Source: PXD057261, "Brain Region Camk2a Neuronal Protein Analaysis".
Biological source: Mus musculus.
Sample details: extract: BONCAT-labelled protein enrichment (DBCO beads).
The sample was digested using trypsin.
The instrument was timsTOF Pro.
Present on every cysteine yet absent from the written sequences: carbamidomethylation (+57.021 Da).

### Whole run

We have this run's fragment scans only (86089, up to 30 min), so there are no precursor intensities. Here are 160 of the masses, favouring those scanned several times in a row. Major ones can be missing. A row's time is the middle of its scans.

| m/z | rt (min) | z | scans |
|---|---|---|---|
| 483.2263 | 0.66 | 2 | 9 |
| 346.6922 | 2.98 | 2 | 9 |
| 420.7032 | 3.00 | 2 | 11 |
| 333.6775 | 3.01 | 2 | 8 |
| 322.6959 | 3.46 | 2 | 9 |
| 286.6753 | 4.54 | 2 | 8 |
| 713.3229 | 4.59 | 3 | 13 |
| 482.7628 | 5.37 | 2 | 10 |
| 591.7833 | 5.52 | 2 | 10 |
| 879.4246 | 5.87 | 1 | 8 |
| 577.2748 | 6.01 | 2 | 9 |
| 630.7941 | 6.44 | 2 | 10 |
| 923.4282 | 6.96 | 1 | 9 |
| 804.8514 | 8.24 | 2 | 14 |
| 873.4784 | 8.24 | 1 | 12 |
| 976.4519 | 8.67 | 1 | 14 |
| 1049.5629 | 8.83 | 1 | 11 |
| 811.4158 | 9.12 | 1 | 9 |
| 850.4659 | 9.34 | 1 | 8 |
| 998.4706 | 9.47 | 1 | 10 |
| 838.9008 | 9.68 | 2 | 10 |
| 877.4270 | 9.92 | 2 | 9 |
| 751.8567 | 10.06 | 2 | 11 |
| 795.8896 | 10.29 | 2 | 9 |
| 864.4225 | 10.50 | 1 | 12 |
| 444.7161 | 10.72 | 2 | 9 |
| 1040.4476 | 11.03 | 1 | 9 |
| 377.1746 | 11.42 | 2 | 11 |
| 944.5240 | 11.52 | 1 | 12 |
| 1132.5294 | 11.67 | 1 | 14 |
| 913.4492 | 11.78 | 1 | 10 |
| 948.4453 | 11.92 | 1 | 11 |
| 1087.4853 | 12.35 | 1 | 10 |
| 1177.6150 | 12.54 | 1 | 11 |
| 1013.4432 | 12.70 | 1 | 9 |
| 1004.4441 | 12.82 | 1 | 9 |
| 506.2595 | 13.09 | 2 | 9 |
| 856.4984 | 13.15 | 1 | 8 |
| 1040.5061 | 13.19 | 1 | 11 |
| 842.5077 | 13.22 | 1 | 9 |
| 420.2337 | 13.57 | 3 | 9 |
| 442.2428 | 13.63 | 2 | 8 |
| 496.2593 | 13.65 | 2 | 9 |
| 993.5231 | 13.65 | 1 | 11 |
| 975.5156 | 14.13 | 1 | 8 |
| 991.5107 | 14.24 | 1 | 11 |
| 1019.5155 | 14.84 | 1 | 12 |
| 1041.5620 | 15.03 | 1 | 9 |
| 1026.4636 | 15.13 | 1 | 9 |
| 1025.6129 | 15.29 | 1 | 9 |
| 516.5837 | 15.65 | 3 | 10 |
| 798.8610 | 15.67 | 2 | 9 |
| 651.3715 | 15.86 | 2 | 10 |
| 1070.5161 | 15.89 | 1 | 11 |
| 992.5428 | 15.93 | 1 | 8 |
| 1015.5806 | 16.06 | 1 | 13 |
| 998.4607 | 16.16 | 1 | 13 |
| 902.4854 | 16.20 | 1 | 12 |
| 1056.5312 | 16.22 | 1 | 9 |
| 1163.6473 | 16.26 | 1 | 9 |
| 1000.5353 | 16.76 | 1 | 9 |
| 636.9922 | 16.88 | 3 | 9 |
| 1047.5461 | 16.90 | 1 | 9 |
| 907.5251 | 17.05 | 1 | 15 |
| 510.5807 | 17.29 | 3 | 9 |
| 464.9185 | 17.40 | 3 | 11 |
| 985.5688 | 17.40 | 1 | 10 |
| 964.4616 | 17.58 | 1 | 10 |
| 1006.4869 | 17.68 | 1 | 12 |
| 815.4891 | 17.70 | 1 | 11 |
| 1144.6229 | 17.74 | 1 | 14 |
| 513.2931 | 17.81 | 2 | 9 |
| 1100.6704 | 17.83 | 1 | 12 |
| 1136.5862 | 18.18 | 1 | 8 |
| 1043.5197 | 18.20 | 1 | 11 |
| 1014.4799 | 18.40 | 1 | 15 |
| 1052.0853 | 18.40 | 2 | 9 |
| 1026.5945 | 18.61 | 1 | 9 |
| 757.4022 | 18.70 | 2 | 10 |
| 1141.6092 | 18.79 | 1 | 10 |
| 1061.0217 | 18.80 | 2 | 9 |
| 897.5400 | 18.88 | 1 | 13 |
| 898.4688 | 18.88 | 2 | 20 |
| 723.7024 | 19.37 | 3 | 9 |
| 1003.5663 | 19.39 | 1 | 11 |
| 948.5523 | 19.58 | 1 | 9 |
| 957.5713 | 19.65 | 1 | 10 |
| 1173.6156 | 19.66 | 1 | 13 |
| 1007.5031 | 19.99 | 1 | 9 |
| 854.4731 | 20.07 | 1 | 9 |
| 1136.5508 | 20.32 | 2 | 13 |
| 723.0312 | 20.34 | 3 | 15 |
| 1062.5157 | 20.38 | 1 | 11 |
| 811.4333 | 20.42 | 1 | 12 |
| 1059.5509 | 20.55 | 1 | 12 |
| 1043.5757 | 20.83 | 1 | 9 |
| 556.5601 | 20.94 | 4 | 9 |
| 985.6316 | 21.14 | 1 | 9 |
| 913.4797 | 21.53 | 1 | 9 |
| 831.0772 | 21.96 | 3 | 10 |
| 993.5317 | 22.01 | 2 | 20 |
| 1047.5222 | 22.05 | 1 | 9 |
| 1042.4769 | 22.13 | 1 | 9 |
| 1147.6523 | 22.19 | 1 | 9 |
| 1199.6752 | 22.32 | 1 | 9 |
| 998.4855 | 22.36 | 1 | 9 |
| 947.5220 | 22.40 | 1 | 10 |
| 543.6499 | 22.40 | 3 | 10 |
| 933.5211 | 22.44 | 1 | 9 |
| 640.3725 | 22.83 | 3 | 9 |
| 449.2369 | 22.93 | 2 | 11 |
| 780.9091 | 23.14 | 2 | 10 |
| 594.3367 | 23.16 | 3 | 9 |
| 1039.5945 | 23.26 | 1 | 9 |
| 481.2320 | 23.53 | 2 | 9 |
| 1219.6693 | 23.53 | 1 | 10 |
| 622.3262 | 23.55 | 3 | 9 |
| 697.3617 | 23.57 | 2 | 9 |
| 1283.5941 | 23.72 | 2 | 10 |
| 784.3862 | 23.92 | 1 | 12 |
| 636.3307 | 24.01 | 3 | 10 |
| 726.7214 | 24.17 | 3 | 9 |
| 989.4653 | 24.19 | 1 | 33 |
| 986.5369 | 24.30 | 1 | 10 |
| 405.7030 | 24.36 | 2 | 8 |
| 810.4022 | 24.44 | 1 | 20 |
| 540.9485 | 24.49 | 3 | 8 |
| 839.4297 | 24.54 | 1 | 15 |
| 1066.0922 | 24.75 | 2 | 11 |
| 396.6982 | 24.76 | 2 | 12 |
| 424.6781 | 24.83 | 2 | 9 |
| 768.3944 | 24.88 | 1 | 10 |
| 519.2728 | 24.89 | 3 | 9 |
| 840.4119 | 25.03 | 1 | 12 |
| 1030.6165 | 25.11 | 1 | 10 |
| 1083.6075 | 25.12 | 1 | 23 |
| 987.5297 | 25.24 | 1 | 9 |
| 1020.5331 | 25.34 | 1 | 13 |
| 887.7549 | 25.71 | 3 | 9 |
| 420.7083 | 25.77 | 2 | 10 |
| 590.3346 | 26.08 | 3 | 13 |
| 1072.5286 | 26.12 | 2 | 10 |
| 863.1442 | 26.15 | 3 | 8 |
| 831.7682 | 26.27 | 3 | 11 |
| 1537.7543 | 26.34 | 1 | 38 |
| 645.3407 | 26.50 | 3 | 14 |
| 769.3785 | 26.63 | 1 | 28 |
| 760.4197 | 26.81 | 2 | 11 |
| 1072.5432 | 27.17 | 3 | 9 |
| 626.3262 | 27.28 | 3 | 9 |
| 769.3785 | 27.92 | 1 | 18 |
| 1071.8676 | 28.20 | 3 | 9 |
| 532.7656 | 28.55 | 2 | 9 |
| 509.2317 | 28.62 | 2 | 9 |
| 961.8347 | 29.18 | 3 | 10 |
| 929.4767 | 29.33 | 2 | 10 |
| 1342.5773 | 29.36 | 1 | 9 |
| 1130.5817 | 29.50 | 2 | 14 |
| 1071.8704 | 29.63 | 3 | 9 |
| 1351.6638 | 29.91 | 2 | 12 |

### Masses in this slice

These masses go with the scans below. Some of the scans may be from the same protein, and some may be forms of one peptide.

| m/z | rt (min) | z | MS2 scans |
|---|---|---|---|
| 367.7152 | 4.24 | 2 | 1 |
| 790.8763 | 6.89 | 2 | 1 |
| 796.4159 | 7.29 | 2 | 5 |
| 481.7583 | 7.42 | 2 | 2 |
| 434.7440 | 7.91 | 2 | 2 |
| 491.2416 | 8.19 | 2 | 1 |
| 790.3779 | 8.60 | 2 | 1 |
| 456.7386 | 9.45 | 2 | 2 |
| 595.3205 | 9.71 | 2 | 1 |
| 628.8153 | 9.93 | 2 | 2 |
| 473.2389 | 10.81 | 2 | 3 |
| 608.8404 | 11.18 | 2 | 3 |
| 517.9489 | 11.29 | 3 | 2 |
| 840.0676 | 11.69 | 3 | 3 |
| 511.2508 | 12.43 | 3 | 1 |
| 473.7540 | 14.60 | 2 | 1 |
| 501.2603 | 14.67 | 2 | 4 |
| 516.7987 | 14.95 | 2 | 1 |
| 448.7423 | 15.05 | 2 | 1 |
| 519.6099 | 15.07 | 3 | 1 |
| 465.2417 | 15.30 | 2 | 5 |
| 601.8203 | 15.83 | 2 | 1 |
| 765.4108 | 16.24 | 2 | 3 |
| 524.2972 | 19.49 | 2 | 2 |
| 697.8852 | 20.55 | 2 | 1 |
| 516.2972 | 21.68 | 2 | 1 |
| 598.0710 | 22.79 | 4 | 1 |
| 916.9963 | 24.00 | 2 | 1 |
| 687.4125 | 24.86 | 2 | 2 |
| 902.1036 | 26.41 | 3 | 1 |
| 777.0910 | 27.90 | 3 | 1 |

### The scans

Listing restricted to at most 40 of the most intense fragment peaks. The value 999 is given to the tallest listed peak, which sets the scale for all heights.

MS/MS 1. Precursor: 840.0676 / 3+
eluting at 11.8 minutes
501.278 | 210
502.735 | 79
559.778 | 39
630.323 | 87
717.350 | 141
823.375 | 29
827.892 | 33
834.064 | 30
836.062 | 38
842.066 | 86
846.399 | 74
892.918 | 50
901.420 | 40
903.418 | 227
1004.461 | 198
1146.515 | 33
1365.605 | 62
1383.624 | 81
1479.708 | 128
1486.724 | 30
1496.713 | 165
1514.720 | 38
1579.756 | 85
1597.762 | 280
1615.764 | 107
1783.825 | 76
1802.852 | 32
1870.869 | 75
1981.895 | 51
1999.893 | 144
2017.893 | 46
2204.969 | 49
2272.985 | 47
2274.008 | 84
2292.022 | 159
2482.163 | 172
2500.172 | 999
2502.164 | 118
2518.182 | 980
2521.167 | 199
Call: IISSH(+15.99)GCKVDNSSLTGESEPQTR
Assignment confidence: 0.35
Other possibilities: something unlisted 0.65
From: Sodium/potassium-transporting ATPase subunit alpha-2 (Atp1a2, Q6PIE5), if the peptide is right
Assigned peaks: y4 = 501.278 | y9++ = 502.735 | y5 = 630.323 | y6 = 717.350 | b16-H2O++ = 827.892 | precursor-H2O+++ = 834.064 | y7 = 846.399 | b17-NH3++ = 892.918 | b17++ = 901.420 | y8 = 903.418 | y9 = 1004.461 | y21++ = 1146.515 | b13-H2O = 1383.624 | a14 = 1486.724 | b14-H2O = 1496.713 | b14 = 1514.720 | b15-H2O = 1597.762 | b15 = 1615.764 | b17-H2O = 1783.825 | b18-H2O = 1870.869 | b19-H2O = 1999.893 | b19 = 2017.893 | y20 = 2204.969 | y21-H2O = 2274.008 | y21 = 2292.022 | precursor = 2518.182

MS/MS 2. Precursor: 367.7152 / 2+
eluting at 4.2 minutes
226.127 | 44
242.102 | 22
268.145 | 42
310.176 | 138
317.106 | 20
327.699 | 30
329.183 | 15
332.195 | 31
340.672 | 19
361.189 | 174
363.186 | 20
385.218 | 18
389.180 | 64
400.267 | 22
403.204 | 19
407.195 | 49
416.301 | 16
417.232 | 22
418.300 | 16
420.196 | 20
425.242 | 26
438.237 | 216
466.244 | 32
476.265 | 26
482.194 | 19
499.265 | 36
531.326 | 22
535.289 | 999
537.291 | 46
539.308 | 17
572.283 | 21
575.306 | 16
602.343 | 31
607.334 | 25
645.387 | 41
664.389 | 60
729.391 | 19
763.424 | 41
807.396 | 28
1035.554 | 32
Call: AKPGAYK
Assignment confidence: 0.90
From: BOS complex subunit NOMO1 (Nomo1, Q6GQT9)
Assigned peaks: y5++ = 268.145 | y2 = 310.176 | y6++ = 332.195 | PGAY internal = 389.180 | y4 = 438.237 | y5 = 535.289

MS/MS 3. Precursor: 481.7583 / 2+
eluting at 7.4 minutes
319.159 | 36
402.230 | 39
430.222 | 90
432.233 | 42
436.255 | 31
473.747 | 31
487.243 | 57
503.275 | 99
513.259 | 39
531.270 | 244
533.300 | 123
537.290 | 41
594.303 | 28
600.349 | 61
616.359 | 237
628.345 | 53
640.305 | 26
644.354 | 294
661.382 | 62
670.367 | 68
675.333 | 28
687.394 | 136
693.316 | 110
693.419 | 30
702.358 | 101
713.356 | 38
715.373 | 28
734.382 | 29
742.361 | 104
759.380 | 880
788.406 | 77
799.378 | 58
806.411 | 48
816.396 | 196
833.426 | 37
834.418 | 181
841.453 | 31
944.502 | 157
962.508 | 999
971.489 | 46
Call: RLCTLDGK
Assignment confidence: 0.99
From: Serine/threonine-protein kinase DCLK2 (Dclk2, Q6PGN3)
Assigned peaks: y3 = 319.159 | a3 = 402.230 | b3 = 430.222 | a4 = 503.275 | b4-H2O = 513.259 | b4 = 531.270 | y5 = 533.300 | a5 = 616.359 | b5 = 644.354 | y6 = 693.316 | b6-NH3 = 742.361 | b6 = 759.380 | y7-H2O = 788.406 | b7-NH3 = 799.378 | y7 = 806.411 | b7 = 816.396 | precursor = 962.508

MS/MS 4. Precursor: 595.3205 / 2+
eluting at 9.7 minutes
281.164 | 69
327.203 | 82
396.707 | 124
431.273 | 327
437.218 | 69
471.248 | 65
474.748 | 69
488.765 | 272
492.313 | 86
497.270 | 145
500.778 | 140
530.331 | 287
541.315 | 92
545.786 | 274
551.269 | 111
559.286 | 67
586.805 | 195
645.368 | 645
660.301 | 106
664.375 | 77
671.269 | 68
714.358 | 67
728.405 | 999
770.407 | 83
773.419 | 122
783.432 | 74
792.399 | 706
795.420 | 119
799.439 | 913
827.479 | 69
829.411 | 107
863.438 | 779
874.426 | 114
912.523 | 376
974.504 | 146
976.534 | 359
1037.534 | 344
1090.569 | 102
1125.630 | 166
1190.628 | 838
Call: VNLAM(+15.99)DVGKAR
Assignment confidence: 0.99
From: Pyruvate kinase PKM (Pkm, P52480)
Assigned peaks: b3 = 327.203 | y7++ = 396.707 | y4 = 431.273 | y9++ = 488.765 | y10++ = 545.786 | precursor-NH3++ = 586.805 | y6 = 645.368 | b6 = 660.301 | y7-CH4SO = 728.405 | y7 = 792.399 | y8-CH4SO = 799.439 | y8 = 863.438 | y9-CH4SO = 912.523 | y9 = 976.534 | y10 = 1090.569

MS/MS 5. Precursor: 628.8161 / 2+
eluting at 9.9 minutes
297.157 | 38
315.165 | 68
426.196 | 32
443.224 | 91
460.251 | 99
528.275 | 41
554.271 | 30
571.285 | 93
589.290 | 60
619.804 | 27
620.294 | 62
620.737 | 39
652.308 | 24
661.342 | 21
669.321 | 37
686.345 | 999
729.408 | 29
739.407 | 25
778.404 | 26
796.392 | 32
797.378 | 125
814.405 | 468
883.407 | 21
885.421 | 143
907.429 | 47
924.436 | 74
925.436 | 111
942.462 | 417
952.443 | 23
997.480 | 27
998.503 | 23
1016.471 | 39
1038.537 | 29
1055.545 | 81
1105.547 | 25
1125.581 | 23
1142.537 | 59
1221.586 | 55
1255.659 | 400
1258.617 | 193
Call: NSLQQPEGIDR
Assignment confidence: 0.99
From: Dual specificity calcium/calmodulin-dependent 3',5'-cyclic nucleotide phosphodiesterase 1A (Pde1a, Q61481)
Assigned peaks: b3-H2O = 297.157 | b3 = 315.165 | b4-NH3 = 426.196 | b4 = 443.224 | y4 = 460.251 | y9++ = 528.275 | b5 = 571.285 | y5 = 589.290 | precursor-H2O++ = 619.804 | y6-NH3 = 669.321 | y6 = 686.345 | y7-H2O = 796.392 | b7 = 797.378 | y7 = 814.405 | y8-NH3 = 925.436 | y8 = 942.462 | y9 = 1055.545

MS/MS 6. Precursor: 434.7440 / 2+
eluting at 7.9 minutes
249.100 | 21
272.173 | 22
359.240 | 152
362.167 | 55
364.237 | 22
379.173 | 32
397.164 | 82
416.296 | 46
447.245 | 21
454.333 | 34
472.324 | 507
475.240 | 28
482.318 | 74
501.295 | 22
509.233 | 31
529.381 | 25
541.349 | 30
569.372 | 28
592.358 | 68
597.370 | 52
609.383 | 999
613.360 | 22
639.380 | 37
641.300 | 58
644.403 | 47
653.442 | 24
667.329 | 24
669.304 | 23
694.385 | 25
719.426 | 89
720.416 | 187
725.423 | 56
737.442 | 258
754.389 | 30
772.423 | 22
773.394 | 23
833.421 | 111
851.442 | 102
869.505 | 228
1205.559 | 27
Call: MQHLIAR
Assignment confidence: 0.99
From: Pyruvate kinase PKM (Pkm, P52480)
Assigned peaks: y3 = 359.240 | HLI internal = 364.237 | b3 = 397.164 | y4 = 472.324 | y5-NH3 = 592.358 | y5 = 609.383 | y6-NH3 = 720.416 | y6 = 737.442

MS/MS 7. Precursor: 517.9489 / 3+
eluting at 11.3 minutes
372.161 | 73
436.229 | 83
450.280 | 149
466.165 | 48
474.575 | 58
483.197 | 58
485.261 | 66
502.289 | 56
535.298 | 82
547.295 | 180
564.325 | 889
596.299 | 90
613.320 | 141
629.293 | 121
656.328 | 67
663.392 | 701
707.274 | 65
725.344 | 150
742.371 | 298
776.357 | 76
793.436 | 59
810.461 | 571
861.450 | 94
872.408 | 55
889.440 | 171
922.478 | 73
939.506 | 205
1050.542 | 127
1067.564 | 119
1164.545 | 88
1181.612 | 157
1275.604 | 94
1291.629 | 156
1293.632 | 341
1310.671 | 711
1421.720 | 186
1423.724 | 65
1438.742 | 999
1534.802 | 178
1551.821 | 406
Call: LKENQEFVNFRK
Assignment confidence: 0.99
From: Protein NipSnap homolog 2 (Nipsnap2, O55126)
Assigned peaks: y3 = 450.280 | y4-NH3 = 547.295 | y4 = 564.325 | b5-NH3 = 596.299 | y5 = 663.392 | b6-NH3 = 725.344 | b6 = 742.371 | y6-NH3 = 793.436 | y6 = 810.461 | a7 = 861.450 | b7-NH3 = 872.408 | b7 = 889.440 | y7-NH3 = 922.478 | y7 = 939.506 | y8-NH3 = 1050.542 | y8 = 1067.564 | y9 = 1181.612 | y10-NH3 = 1293.632 | y11-NH3 = 1421.720 | y11 = 1438.742 | precursor = 1551.821

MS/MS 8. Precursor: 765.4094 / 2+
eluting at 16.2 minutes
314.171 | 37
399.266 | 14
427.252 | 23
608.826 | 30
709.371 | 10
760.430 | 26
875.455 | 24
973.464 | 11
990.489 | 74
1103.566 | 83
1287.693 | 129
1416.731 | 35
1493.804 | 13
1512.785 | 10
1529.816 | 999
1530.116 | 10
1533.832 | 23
Call: LEALLDDSKELQR
Assignment confidence: 0.99
From: Ubiquitin thioesterase OTUB1 (Otub1, Q7TQI3)
Assigned peaks: b3 = 314.171 | b4 = 427.252 | y10++ = 608.826 | y6 = 760.430 | y7 = 875.455 | y8-NH3 = 973.464 | y8 = 990.489 | y9 = 1103.566 | y11 = 1287.693 | y12 = 1416.731 | precursor = 1529.816

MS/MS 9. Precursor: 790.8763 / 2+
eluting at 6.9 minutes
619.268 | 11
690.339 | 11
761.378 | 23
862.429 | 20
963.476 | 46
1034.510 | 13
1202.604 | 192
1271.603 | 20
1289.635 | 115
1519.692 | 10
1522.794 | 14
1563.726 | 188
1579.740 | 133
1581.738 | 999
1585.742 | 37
Call: EYSPAATTAENGGGKK
Assignment confidence: 0.60
Other possibilities: something unlisted 0.40
From: Sodium/potassium-transporting ATPase subunit alpha-2 (Atp1a2, Q6PIE5), if the peptide is right
Assigned peaks: b6 = 619.268 | y14-NH3 = 1271.603

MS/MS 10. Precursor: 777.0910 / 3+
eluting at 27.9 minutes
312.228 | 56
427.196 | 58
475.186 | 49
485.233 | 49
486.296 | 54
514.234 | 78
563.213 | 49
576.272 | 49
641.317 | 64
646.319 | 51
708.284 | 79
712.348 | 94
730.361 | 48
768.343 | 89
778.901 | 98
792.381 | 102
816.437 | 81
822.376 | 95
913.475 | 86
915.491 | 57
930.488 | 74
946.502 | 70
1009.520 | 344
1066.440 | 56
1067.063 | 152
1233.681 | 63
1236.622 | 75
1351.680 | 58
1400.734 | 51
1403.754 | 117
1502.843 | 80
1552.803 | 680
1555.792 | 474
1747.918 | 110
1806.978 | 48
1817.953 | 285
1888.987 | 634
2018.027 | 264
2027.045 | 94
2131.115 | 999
Call: VVLEAADETTLKELAETLQQK
Assignment confidence: 0.90
From: Putative peptidyl-tRNA hydrolase PTRHD1 (Ptrhd1, D3Z4S3)
Assigned peaks: b3 = 312.228 | y18++ = 1009.520 | y13 = 1502.843 | y16 = 1817.953 | y17 = 1888.987 | y18 = 2018.027 | y19 = 2131.115

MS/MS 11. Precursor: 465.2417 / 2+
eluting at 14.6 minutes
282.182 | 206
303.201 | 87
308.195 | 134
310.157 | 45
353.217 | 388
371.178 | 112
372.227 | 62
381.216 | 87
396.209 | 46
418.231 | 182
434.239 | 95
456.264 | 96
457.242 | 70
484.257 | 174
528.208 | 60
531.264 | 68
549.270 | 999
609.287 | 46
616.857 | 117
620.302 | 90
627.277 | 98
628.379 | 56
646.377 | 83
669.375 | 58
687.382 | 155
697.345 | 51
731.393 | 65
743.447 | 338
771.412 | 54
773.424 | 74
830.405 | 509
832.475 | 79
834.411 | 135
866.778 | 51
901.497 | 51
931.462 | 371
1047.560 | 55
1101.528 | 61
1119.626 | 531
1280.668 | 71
Call: VN(-17.03)LAMDVGK
Assignment confidence: 0.70
Other possibilities: something unlisted 0.30
From: Pyruvate kinase PKM (Pkm, P52480), if the peptide is right
Assigned peaks: a3 = 282.182 | y3 = 303.201 | a4 = 353.217 | b4 = 381.216 | y4 = 418.231 | y5-H2O = 531.264 | y5 = 549.270 | y6 = 620.302 | b6 = 627.277 | y8 = 830.405

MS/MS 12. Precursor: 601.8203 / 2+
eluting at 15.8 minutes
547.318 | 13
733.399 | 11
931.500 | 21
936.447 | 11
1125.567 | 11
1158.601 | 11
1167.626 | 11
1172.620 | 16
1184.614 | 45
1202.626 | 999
Call: (+27.99)-RSPTWTALSR
Assignment confidence: 0.35
Other possibilities: something unlisted 0.65
From: Sodium/potassium-transporting ATPase subunit alpha-2 (Atp1a2, Q6PIE5), if the peptide is right
Assigned peaks: y5 = 547.318 | y6 = 733.399 | y8 = 931.500 | precursor = 1202.626

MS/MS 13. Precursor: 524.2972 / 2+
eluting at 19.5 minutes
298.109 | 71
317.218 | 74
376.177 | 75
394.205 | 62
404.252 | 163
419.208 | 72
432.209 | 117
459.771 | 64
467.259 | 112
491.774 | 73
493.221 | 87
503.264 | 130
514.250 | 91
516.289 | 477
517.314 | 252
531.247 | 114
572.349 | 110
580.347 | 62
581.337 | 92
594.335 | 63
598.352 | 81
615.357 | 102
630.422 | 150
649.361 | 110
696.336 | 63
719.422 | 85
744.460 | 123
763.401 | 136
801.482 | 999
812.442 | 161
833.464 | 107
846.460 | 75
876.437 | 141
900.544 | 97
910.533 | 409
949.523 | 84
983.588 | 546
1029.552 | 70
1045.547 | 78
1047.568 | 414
Call: M(+15.99)VGNLLSLGK
Assignment confidence: 0.99
From: F-box only protein 21 (Fbxo21, Q8VDH1)
Assigned peaks: y3 = 317.218 | y4 = 404.252 | b5-CH4SO = 467.259 | b6-CH4SO = 580.347 | y6 = 630.422 | y7 = 744.460 | y8 = 801.482 | y9 = 900.544

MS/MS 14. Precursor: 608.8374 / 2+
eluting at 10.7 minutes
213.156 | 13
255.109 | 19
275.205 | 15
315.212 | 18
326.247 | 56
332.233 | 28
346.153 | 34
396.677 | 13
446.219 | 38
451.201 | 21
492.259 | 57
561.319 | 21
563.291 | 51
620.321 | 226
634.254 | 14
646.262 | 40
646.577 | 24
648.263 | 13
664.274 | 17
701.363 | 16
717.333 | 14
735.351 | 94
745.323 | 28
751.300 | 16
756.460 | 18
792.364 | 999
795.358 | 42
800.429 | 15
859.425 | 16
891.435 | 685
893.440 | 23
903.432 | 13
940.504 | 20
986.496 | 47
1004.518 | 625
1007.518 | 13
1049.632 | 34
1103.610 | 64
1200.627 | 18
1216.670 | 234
Call: IVLEADDVSKK
Assignment confidence: 0.70
Other possibilities: something unlisted 0.30
From: SLAM family member 5 (Cd84, Q18PI6), if the peptide is right
Assigned peaks: b2 = 213.156 | y2 = 275.205 | b3 = 326.247 | y8++ = 446.219 | y8 = 891.435 | y9-H2O = 986.496 | y9 = 1004.518 | y10 = 1103.610 | precursor = 1216.670

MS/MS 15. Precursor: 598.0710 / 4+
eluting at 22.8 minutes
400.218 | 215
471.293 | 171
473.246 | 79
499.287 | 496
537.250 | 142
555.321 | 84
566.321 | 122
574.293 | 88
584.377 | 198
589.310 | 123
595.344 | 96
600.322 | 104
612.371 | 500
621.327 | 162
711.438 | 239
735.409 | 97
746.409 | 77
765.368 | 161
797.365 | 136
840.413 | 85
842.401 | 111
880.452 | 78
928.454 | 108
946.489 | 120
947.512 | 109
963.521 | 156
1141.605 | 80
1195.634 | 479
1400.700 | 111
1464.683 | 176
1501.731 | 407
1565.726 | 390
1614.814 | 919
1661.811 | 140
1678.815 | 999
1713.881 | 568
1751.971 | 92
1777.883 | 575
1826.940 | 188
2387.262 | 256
Call: KGDVVIVLTGWRPGSGFT(-18.01)NTM(+15.99)R
Assignment confidence: 0.15
Other possibilities: KGDVVIVLTGWRPGS(-18.01)GFTNTM(+15.99)R 0.10; KGDVVIVLT(-18.01)GWRPGSGFTNTM(+15.99)R 0.10; something unlisted 0.65
Too few site-determining ions to place the modification firmly.
From: Pyruvate kinase PKM (Pkm, P52480), if the peptide is right
Assigned peaks under the best match: b4 = 400.218 | a5 = 471.293 | y4-CH4SO = 473.246 | b5 = 499.287 | y4 = 537.250 | a6 = 584.377 | b6-NH3 = 595.344 | b6 = 612.371 | b7 = 711.438 | y13 = 1464.683 | y14-CH4SO = 1501.731 | y14 = 1565.726 | y15-CH4SO = 1614.814 | y15 = 1678.815 | y16-CH4SO = 1713.881 | b17-H2O = 1751.971 | y16 = 1777.883

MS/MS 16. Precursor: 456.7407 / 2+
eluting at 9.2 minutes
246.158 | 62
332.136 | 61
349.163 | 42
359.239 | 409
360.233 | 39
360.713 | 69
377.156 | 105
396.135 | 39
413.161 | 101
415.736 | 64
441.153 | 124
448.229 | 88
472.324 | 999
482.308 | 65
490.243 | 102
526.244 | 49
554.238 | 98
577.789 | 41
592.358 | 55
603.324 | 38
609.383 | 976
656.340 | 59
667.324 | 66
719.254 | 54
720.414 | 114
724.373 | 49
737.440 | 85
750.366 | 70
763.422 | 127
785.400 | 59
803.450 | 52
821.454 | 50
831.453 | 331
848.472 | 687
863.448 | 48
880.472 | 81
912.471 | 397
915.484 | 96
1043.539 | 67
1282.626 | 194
Relative to scan 6, the neutral mass is about 43.99 Da heavier. Recurring here: scan 6's y3, y4, y5 and y6. Shifted by that mass: that scan's b3 to 441.153.
Call: (+27.99)-M(+15.99)QHLIAR
Assignment confidence: 0.90
From: Pyruvate kinase PKM (Pkm, P52480)
Assigned peaks: y2 = 246.158 | y3 = 359.239 | y6-NH3++ = 360.713 | b3-CH4SO = 377.156 | a3 = 413.161 | b3 = 441.153 | precursor-NH3++ = 448.229 | y4 = 472.324 | b4-CH4SO = 490.243 | a4 = 526.244 | b4 = 554.238 | y5-NH3 = 592.358 | b5-CH4SO = 603.324 | y5 = 609.383 | b5 = 667.324 | y6-NH3 = 720.414 | y6 = 737.440 | precursor = 912.471

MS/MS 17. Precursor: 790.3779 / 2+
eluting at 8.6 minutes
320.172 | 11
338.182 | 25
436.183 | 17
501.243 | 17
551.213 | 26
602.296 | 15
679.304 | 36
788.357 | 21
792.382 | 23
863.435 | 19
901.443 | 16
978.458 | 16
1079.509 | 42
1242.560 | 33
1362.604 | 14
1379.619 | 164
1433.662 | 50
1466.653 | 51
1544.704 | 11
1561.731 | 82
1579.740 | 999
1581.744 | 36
Call: LSHYTDAIKDCEK
Assignment confidence: 0.99
From: Small glutamine-rich tetratricopeptide repeat-containing protein beta (Sgtb, Q8VD33)
Assigned peaks: b3-H2O = 320.172 | b3 = 338.182 | y3 = 436.183 | b4 = 501.243 | y4 = 551.213 | b5 = 602.296 | y5 = 679.304 | b7 = 788.357 | y6 = 792.382 | y7 = 863.435 | b8 = 901.443 | y8 = 978.458 | y9 = 1079.509 | y10 = 1242.560 | y11-NH3 = 1362.604 | y11 = 1379.619 | b12 = 1433.662 | y12 = 1466.653 | precursor = 1579.740

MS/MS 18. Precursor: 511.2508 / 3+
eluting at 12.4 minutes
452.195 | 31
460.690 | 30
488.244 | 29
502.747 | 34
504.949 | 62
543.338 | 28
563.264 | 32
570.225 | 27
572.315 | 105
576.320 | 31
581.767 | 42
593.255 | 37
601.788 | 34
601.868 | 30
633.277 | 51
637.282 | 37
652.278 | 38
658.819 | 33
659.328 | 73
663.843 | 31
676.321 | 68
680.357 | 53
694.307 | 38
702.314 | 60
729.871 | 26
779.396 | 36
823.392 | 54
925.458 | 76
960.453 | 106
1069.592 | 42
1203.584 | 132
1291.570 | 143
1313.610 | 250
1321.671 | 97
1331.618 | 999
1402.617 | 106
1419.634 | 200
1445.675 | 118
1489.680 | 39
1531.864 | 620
Call: SIELEHFEERDK
Assignment confidence: 0.90
From: Serine/threonine-protein kinase DCLK2 (Dclk2, Q6PGN3)
Assigned peaks: y9++ = 601.788 | y5 = 676.321 | y6 = 823.392 | y7 = 960.453 | y10-H2O = 1313.610 | y10 = 1331.618

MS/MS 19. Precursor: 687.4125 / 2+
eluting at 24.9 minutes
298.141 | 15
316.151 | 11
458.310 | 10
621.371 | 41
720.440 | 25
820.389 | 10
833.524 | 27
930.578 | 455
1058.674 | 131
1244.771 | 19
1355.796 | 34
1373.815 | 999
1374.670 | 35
Call: (+42.01)-SSVKPLVYAVIR
Assignment confidence: 0.99
From: Small glutamine-rich tetratricopeptide repeat-containing protein beta (Sgtb, Q8VD33)
Assigned peaks: b3-H2O = 298.141 | b3 = 316.151 | y4 = 458.310 | y5 = 621.371 | y6 = 720.440 | y7 = 833.524 | y8 = 930.578 | y9 = 1058.674 | y11 = 1244.771 | precursor = 1373.815

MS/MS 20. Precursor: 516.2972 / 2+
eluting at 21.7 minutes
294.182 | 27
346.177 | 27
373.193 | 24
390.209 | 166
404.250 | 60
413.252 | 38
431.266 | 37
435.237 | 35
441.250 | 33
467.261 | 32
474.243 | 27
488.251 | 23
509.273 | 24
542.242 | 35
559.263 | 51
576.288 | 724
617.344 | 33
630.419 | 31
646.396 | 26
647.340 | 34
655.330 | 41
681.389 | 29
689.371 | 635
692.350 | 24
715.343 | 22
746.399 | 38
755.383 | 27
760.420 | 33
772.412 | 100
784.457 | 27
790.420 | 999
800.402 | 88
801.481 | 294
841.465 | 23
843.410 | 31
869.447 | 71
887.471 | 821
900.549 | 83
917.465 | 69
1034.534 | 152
Relative to scan 13, the neutral mass is about 16.00 Da lighter. The peaks in common include scan 13's y4, y6, y8 and y9.
Call: MVGNLLSLGK
Assignment confidence: 0.90
From: F-box only protein 21 (Fbxo21, Q8VDH1)
Assigned peaks: y4 = 404.250 | y6 = 630.419 | y8-NH3 = 784.457 | y8 = 801.481 | y9 = 900.549

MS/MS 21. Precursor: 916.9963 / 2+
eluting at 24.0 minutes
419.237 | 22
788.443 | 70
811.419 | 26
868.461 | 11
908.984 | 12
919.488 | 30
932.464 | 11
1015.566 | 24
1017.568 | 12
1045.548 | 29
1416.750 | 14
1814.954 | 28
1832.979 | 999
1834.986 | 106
Call: VLGFCQLNLPSGKFPR
Assignment confidence: 0.90
From: Sodium/potassium-transporting ATPase subunit alpha-2 (Atp1a2, Q6PIE5)
Assigned peaks: y3 = 419.237 | y7 = 788.443 | b8 = 932.464 | y9 = 1015.566 | b9 = 1045.548 | y12 = 1416.750 | precursor = 1832.979

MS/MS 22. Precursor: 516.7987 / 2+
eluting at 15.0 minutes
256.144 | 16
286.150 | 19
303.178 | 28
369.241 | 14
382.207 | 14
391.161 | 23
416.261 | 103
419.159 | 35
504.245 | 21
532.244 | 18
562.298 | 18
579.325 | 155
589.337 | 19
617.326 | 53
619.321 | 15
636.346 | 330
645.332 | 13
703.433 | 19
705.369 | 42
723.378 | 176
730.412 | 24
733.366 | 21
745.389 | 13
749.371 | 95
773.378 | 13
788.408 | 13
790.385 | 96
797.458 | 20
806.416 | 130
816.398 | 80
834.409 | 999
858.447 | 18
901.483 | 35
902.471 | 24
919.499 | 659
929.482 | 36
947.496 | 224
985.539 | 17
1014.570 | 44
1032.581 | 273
Call: LLT(-18.01)SGYLQR
Assignment confidence: 0.85
Other possibilities: something unlisted 0.15
From: Ubiquitin thioesterase OTUB1 (Otub1, Q7TQI3)
Assigned peaks: y2-NH3 = 286.150 | y2 = 303.178 | T(-18.01)SGY internal = 391.161 | y3 = 416.261 | y4-NH3 = 562.298 | y4 = 579.325 | a6 = 589.337 | b6 = 617.326 | y5-NH3 = 619.321 | y5 = 636.346 | y6-H2O = 705.369 | y6 = 723.378 | b7 = 730.412 | y7-H2O = 788.408 | y7 = 806.416 | y8-H2O = 901.483 | y8-NH3 = 902.471 | y8 = 919.499 | precursor = 1032.581

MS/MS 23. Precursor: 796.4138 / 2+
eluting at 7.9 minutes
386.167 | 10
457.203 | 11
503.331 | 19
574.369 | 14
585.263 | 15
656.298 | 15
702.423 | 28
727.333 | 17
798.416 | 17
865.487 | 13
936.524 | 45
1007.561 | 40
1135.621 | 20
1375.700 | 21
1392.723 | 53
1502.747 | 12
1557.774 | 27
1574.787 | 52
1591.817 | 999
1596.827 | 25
Call: AQQEQAAYQASLRK
Assignment confidence: 0.99
From: Transforming acidic coiled-coil-containing protein 2 (Tacc2, Q9JJG0)
Assigned peaks: QQE internal = 386.167 | b4 = 457.203 | y4 = 503.331 | y5 = 574.369 | b5 = 585.263 | b6 = 656.298 | y6 = 702.423 | b7 = 727.333 | y7 = 865.487 | y8 = 936.524 | y9 = 1007.561 | y10 = 1135.621 | y12-NH3 = 1375.700 | y12 = 1392.723 | precursor = 1591.817

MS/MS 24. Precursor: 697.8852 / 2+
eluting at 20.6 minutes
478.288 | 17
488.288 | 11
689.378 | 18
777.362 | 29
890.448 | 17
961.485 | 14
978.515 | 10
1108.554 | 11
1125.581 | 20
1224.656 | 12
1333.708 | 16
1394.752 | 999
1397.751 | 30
Call: GLVFAISNDRFR
Assignment confidence: 0.90
From: Serine/threonine-protein kinase DCLK2 (Dclk2, Q6PGN3)
Assigned peaks: y3 = 478.288 | b5 = 488.288 | y6-NH3 = 777.362 | y7-NH3 = 890.448 | y8-NH3 = 961.485 | y8 = 978.515 | y9-NH3 = 1108.554 | y9 = 1125.581 | y10 = 1224.656 | precursor = 1394.752

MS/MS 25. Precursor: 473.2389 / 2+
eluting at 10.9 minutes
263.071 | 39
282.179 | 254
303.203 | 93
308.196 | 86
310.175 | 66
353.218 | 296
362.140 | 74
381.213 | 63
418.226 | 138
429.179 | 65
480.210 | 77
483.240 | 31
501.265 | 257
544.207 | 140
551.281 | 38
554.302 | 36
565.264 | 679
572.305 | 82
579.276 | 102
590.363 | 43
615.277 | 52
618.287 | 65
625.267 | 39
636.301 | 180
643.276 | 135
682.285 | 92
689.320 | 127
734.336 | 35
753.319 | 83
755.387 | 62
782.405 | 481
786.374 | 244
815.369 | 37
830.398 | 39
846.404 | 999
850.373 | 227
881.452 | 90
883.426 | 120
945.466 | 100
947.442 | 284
Call: VN(-17.03)LAM(+15.99)DVGK
Assignment confidence: 0.65
Other possibilities: something unlisted 0.35
From: Pyruvate kinase PKM (Pkm, P52480), if the peptide is right
Assigned peaks: M(+15.99)D internal = 263.071 | a3 = 282.179 | y3 = 303.203 | b3 = 310.175 | a4 = 353.218 | M(+15.99)DV internal = 362.140 | b4 = 381.213 | y4 = 418.226 | N(-17.03)LAM(+15.99) internal = 429.179 | y5-CH4SO = 501.265 | y5 = 565.264 | y6-CH4SO = 572.305 | b6-CH4SO = 579.276 | a6 = 615.277 | y6-H2O = 618.287 | b6-H2O = 625.267 | y6 = 636.301 | b6 = 643.276 | y8-CH4SO = 782.405 | y8 = 846.404 | precursor = 945.466

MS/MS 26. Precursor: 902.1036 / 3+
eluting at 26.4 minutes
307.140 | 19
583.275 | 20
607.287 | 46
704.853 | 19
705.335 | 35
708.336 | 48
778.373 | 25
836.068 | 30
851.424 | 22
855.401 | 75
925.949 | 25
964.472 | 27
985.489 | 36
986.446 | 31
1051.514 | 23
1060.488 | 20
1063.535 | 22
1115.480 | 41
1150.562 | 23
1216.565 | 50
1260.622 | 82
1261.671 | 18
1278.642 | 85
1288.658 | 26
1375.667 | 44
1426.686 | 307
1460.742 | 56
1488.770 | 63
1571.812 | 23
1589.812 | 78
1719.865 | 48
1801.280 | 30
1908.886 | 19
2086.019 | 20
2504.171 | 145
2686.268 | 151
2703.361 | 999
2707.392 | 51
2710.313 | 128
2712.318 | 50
Call: ISPEDTHLAVSQPLTEMFTNSVCK
Assignment confidence: 0.99
From: Small glutamine-rich tetratricopeptide repeat-containing protein beta (Sgtb, Q8VD33)
Assigned peaks: y2 = 307.140 | y5 = 607.287 | y12-NH3++ = 705.335 | y6 = 708.336 | b16-NH3++ = 851.424 | y7 = 855.401 | b9 = 964.472 | y8 = 986.446 | b10 = 1063.535 | y9 = 1115.480 | b11 = 1150.562 | b12-H2O = 1260.622 | b12 = 1278.642 | b13 = 1375.667 | y12 = 1426.686 | b14 = 1488.770 | b15-H2O = 1571.812 | b15 = 1589.812 | y22 = 2504.171

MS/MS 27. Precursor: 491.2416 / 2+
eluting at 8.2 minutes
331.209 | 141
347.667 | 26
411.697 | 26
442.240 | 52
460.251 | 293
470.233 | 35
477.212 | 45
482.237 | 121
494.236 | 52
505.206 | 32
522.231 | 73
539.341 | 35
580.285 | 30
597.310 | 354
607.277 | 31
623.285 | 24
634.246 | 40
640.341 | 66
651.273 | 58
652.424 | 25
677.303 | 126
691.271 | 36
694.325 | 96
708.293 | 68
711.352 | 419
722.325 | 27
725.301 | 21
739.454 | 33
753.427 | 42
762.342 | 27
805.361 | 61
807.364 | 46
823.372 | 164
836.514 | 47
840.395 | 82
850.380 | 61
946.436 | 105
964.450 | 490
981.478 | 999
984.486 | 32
Call: (+27.99)-IENHEGVR
Assignment confidence: 0.85
Other possibilities: something unlisted 0.15
From: Pyruvate kinase PKM (Pkm, P52480)
Assigned peaks: y3 = 331.209 | y6-NH3++ = 347.667 | y7-H2O++ = 411.697 | y4-H2O = 442.240 | y4 = 460.251 | precursor-H2O++ = 482.237 | a4 = 494.236 | b4-NH3 = 505.206 | b4 = 522.231 | y5-NH3 = 580.285 | y5 = 597.310 | b5-NH3 = 634.246 | b5 = 651.273 | b6-NH3 = 691.271 | y6-NH3 = 694.325 | b6 = 708.293 | y6 = 711.352 | b7 = 807.364 | y7-NH3 = 823.372 | y7 = 840.395 | precursor = 981.478

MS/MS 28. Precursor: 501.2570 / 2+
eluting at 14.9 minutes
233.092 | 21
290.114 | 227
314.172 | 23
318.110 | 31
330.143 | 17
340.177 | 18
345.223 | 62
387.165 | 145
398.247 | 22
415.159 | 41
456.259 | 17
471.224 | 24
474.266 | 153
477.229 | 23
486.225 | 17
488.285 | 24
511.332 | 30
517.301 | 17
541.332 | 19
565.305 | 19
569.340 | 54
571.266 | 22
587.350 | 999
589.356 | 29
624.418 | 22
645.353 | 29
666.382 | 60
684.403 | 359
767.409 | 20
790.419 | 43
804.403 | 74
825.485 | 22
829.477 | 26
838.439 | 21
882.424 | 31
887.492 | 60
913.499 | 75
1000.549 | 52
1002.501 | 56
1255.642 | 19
Call: GD(-18.01)YPLEAVR
Assignment confidence: 0.85
Other possibilities: something unlisted 0.15
From: Pyruvate kinase PKM (Pkm, P52480)
Assigned peaks: a3 = 290.114 | LEA internal = 314.172 | b3 = 318.110 | y3 = 345.223 | a4 = 387.165 | b4 = 415.159 | y4-H2O = 456.259 | D(-18.01)YPL internal = 471.224 | y4 = 474.266 | y5-H2O = 569.340 | y5 = 587.350 | y6 = 684.403

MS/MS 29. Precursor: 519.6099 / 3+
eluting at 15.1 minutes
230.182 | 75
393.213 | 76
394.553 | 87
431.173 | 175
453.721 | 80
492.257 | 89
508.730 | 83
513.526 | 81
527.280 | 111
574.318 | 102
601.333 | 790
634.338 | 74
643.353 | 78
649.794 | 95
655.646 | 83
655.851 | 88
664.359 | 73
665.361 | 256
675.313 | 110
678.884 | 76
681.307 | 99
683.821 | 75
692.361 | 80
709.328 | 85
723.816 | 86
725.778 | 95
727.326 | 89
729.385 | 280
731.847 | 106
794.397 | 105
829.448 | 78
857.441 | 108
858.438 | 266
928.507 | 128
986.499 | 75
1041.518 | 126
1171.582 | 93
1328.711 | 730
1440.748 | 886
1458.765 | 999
Call: VETLREEVPTDLR
Assignment confidence: 0.90
From: BSD domain-containing protein 1 (Bsdc1, Q80Y55)
Assigned peaks: b9++ = 527.280 | y5 = 601.333 | y11-H2O++ = 655.851 | y12++ = 729.385 | y7 = 829.448 | b7 = 857.441 | y11 = 1328.711 | y12-NH3 = 1440.748

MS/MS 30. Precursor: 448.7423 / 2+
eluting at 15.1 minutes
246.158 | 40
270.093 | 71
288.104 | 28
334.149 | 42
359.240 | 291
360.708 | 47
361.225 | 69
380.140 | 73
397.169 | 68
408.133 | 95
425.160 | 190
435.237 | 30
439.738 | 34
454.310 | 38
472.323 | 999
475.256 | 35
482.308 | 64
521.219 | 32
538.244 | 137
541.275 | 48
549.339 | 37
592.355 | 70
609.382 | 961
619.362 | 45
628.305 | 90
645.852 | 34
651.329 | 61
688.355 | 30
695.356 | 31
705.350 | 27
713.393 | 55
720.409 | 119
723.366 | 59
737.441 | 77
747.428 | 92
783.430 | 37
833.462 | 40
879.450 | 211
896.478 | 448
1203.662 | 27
Relative to scan 16, the neutral mass is about 16.00 Da lighter. Shared peaks include scan 16's y2, y3, y4, y5 and y6. Moved by the same mass: scan 16's b3 to 425.160, b4 to 538.244, b5 to 651.329.
Call: (+27.99)-MQHLIAR
Assignment confidence: 0.80
Other possibilities: something unlisted 0.20
From: Pyruvate kinase PKM (Pkm, P52480), if the peptide is right
Assigned peaks: y2 = 246.158 | b2-H2O = 270.093 | b2 = 288.104 | y3 = 359.240 | y6-NH3++ = 360.708 | a3 = 397.169 | b3-NH3 = 408.133 | b3 = 425.160 | precursor-H2O++ = 439.738 | y4-H2O = 454.310 | y4 = 472.323 | b4-NH3 = 521.219 | b4 = 538.244 | y5-NH3 = 592.355 | y5 = 609.382 | b5 = 651.329 | y6-NH3 = 720.409 | y6 = 737.441 | precursor = 896.478

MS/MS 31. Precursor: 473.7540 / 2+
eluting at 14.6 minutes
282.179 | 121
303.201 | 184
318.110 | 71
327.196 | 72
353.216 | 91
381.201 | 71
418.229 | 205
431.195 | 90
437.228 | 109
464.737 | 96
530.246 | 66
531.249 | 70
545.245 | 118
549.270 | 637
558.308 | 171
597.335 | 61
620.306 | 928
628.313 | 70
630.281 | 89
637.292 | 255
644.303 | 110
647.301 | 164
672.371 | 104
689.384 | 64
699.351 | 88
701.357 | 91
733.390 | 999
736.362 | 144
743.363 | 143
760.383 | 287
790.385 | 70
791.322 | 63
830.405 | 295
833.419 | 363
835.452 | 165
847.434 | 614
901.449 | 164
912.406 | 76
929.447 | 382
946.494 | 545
Against scan 4, the neutral mass is about 243.13 Da lighter. Moved by the same mass: that scan's y7 to 549.270 (y5 here), y8 to 620.306 (y6 here), y9 to 733.390 (y7 here), y10 to 847.434 (y8 here).
Call: VNLAMDVGK
Assignment confidence: 0.99
From: Pyruvate kinase PKM (Pkm, P52480)
Assigned peaks: y3 = 303.201 | AMD internal = 318.110 | y4 = 418.229 | LAMD internal = 431.195 | y5 = 549.270 | y6 = 620.306 | b6 = 644.303 | y7 = 733.390 | y8-NH3 = 830.405 | y8 = 847.434

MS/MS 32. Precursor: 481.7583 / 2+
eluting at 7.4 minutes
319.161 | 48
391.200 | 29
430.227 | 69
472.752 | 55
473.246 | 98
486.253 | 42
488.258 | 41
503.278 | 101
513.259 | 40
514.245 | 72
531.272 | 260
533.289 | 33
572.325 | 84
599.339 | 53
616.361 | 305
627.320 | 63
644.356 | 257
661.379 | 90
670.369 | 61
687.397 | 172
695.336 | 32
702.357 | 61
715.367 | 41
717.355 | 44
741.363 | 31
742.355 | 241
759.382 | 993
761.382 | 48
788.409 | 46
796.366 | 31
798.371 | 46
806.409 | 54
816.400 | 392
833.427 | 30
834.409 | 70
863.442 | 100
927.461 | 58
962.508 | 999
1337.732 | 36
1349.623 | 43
Same precursor as scan 3 and at about the same time. Recurring here: scan 3's b3, b4, b5, b6, b7, y3, y5 and y7.
Call: RLCTLDGK
Assignment confidence: 0.99
From: Serine/threonine-protein kinase DCLK2 (Dclk2, Q6PGN3)
Assigned peaks: y3 = 319.161 | b3 = 430.227 | precursor-H2O++ = 472.752 | precursor-NH3++ = 473.246 | LCTL internal = 488.258 | a4 = 503.278 | b4-H2O = 513.259 | b4-NH3 = 514.245 | b4 = 531.272 | y5 = 533.289 | a5 = 616.361 | b5 = 644.356 | b6-NH3 = 742.355 | b6 = 759.382 | a7 = 788.409 | y7 = 806.409 | b7 = 816.400 | precursor = 962.508

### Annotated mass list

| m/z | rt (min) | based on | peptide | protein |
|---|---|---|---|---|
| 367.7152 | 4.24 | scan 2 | AKPGAYK | Nomo1 |
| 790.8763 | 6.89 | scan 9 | EYSPAATTAENGGGKK (uncertain) | Atp1a2, if the peptide is right |
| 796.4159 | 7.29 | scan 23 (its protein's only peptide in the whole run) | AQQEQAAYQASLRK | Tacc2 (rests on one peptide) |
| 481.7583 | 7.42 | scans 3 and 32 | RLCTLDGK | Dclk2 |
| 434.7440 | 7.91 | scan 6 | MQHLIAR | Pkm |
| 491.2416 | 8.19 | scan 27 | (+27.99)-IENHEGVR | Pkm |
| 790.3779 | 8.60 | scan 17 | LSHYTDAIKDCEK | Sgtb |
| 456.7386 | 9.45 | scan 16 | (+27.99)-M(+15.99)QHLIAR | Pkm |
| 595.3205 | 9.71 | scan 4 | VNLAM(+15.99)DVGKAR | Pkm |
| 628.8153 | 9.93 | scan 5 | NSLQQPEGIDR | Pde1a |
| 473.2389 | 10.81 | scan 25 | VN(-17.03)LAM(+15.99)DVGK (uncertain) | Pkm, if the peptide is right |
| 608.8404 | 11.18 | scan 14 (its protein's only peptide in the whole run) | IVLEADDVSKK (uncertain) | Cd84, if the peptide is right (rests on one peptide) |
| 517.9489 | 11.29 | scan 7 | LKENQEFVNFRK | Nipsnap2 |
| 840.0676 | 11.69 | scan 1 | IISSH(+15.99)GCKVDNSSLTGESEPQTR (only a guess) | Atp1a2, if the peptide is right |
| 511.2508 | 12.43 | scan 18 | SIELEHFEERDK | Dclk2 |
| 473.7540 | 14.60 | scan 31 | VNLAMDVGK | Pkm |
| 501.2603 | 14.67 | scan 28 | GD(-18.01)YPLEAVR | Pkm |
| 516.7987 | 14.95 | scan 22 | LLT(-18.01)SGYLQR | Otub1 |
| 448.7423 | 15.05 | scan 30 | (+27.99)-MQHLIAR (uncertain) | Pkm, if the peptide is right |
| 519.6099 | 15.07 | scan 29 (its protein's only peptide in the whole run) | VETLREEVPTDLR | Bsdc1 (rests on one peptide) |
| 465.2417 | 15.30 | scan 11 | VN(-17.03)LAMDVGK (uncertain) | Pkm, if the peptide is right |
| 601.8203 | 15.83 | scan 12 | (+27.99)-RSPTWTALSR (only a guess) | Atp1a2, if the peptide is right |
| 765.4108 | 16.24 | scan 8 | LEALLDDSKELQR | Otub1 |
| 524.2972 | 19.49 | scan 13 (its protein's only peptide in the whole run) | M(+15.99)VGNLLSLGK | Fbxo21 (rests on one peptide) |
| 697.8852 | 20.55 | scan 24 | GLVFAISNDRFR | Dclk2 |
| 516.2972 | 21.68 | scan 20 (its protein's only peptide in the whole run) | MVGNLLSLGK | Fbxo21 (rests on one peptide) |
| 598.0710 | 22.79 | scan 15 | KGDVVIVLTGWRPGSGFT(-18.01)NTM(+15.99)R (only a guess) | Pkm, if the peptide is right |
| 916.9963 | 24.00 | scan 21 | VLGFCQLNLPSGKFPR | Atp1a2 |
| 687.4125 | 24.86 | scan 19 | (+42.01)-SSVKPLVYAVIR | Sgtb |
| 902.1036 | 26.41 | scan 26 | ISPEDTHLAVSQPLTEMFTNSVCK | Sgtb |
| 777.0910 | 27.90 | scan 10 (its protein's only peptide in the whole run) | VVLEAADETTLKELAETLQQK | Ptrhd1 (rests on one peptide) |

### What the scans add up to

- Scans 3, 18, 24 and 32: 3 peptides of Serine/threonine-protein kinase DCLK2 (Dclk2, Q6PGN3). These scans cover residues 6-17, 86-97 and 243-250 of its 756 residues.
- Scans 4, 6, 16, 27, 28 and 31: 5 peptides of Pyruvate kinase PKM (Pkm, P52480). These scans cover residues 271-278, 368-383 and 490-500 of its 531 residues. Scans 11, 15, 25 and 30 may belong here too.
- Scans 8 and 22: 2 peptides of Ubiquitin thioesterase OTUB1 (Otub1, Q7TQI3). These scans cover residues 101-113 and 177-185 of its 271 residues.
- Scans 17, 19 and 26: 3 peptides of Small glutamine-rich tetratricopeptide repeat-containing protein beta (Sgtb, Q8VD33). These scans cover residues 2-13, 45-68 and 132-144 of its 304 residues.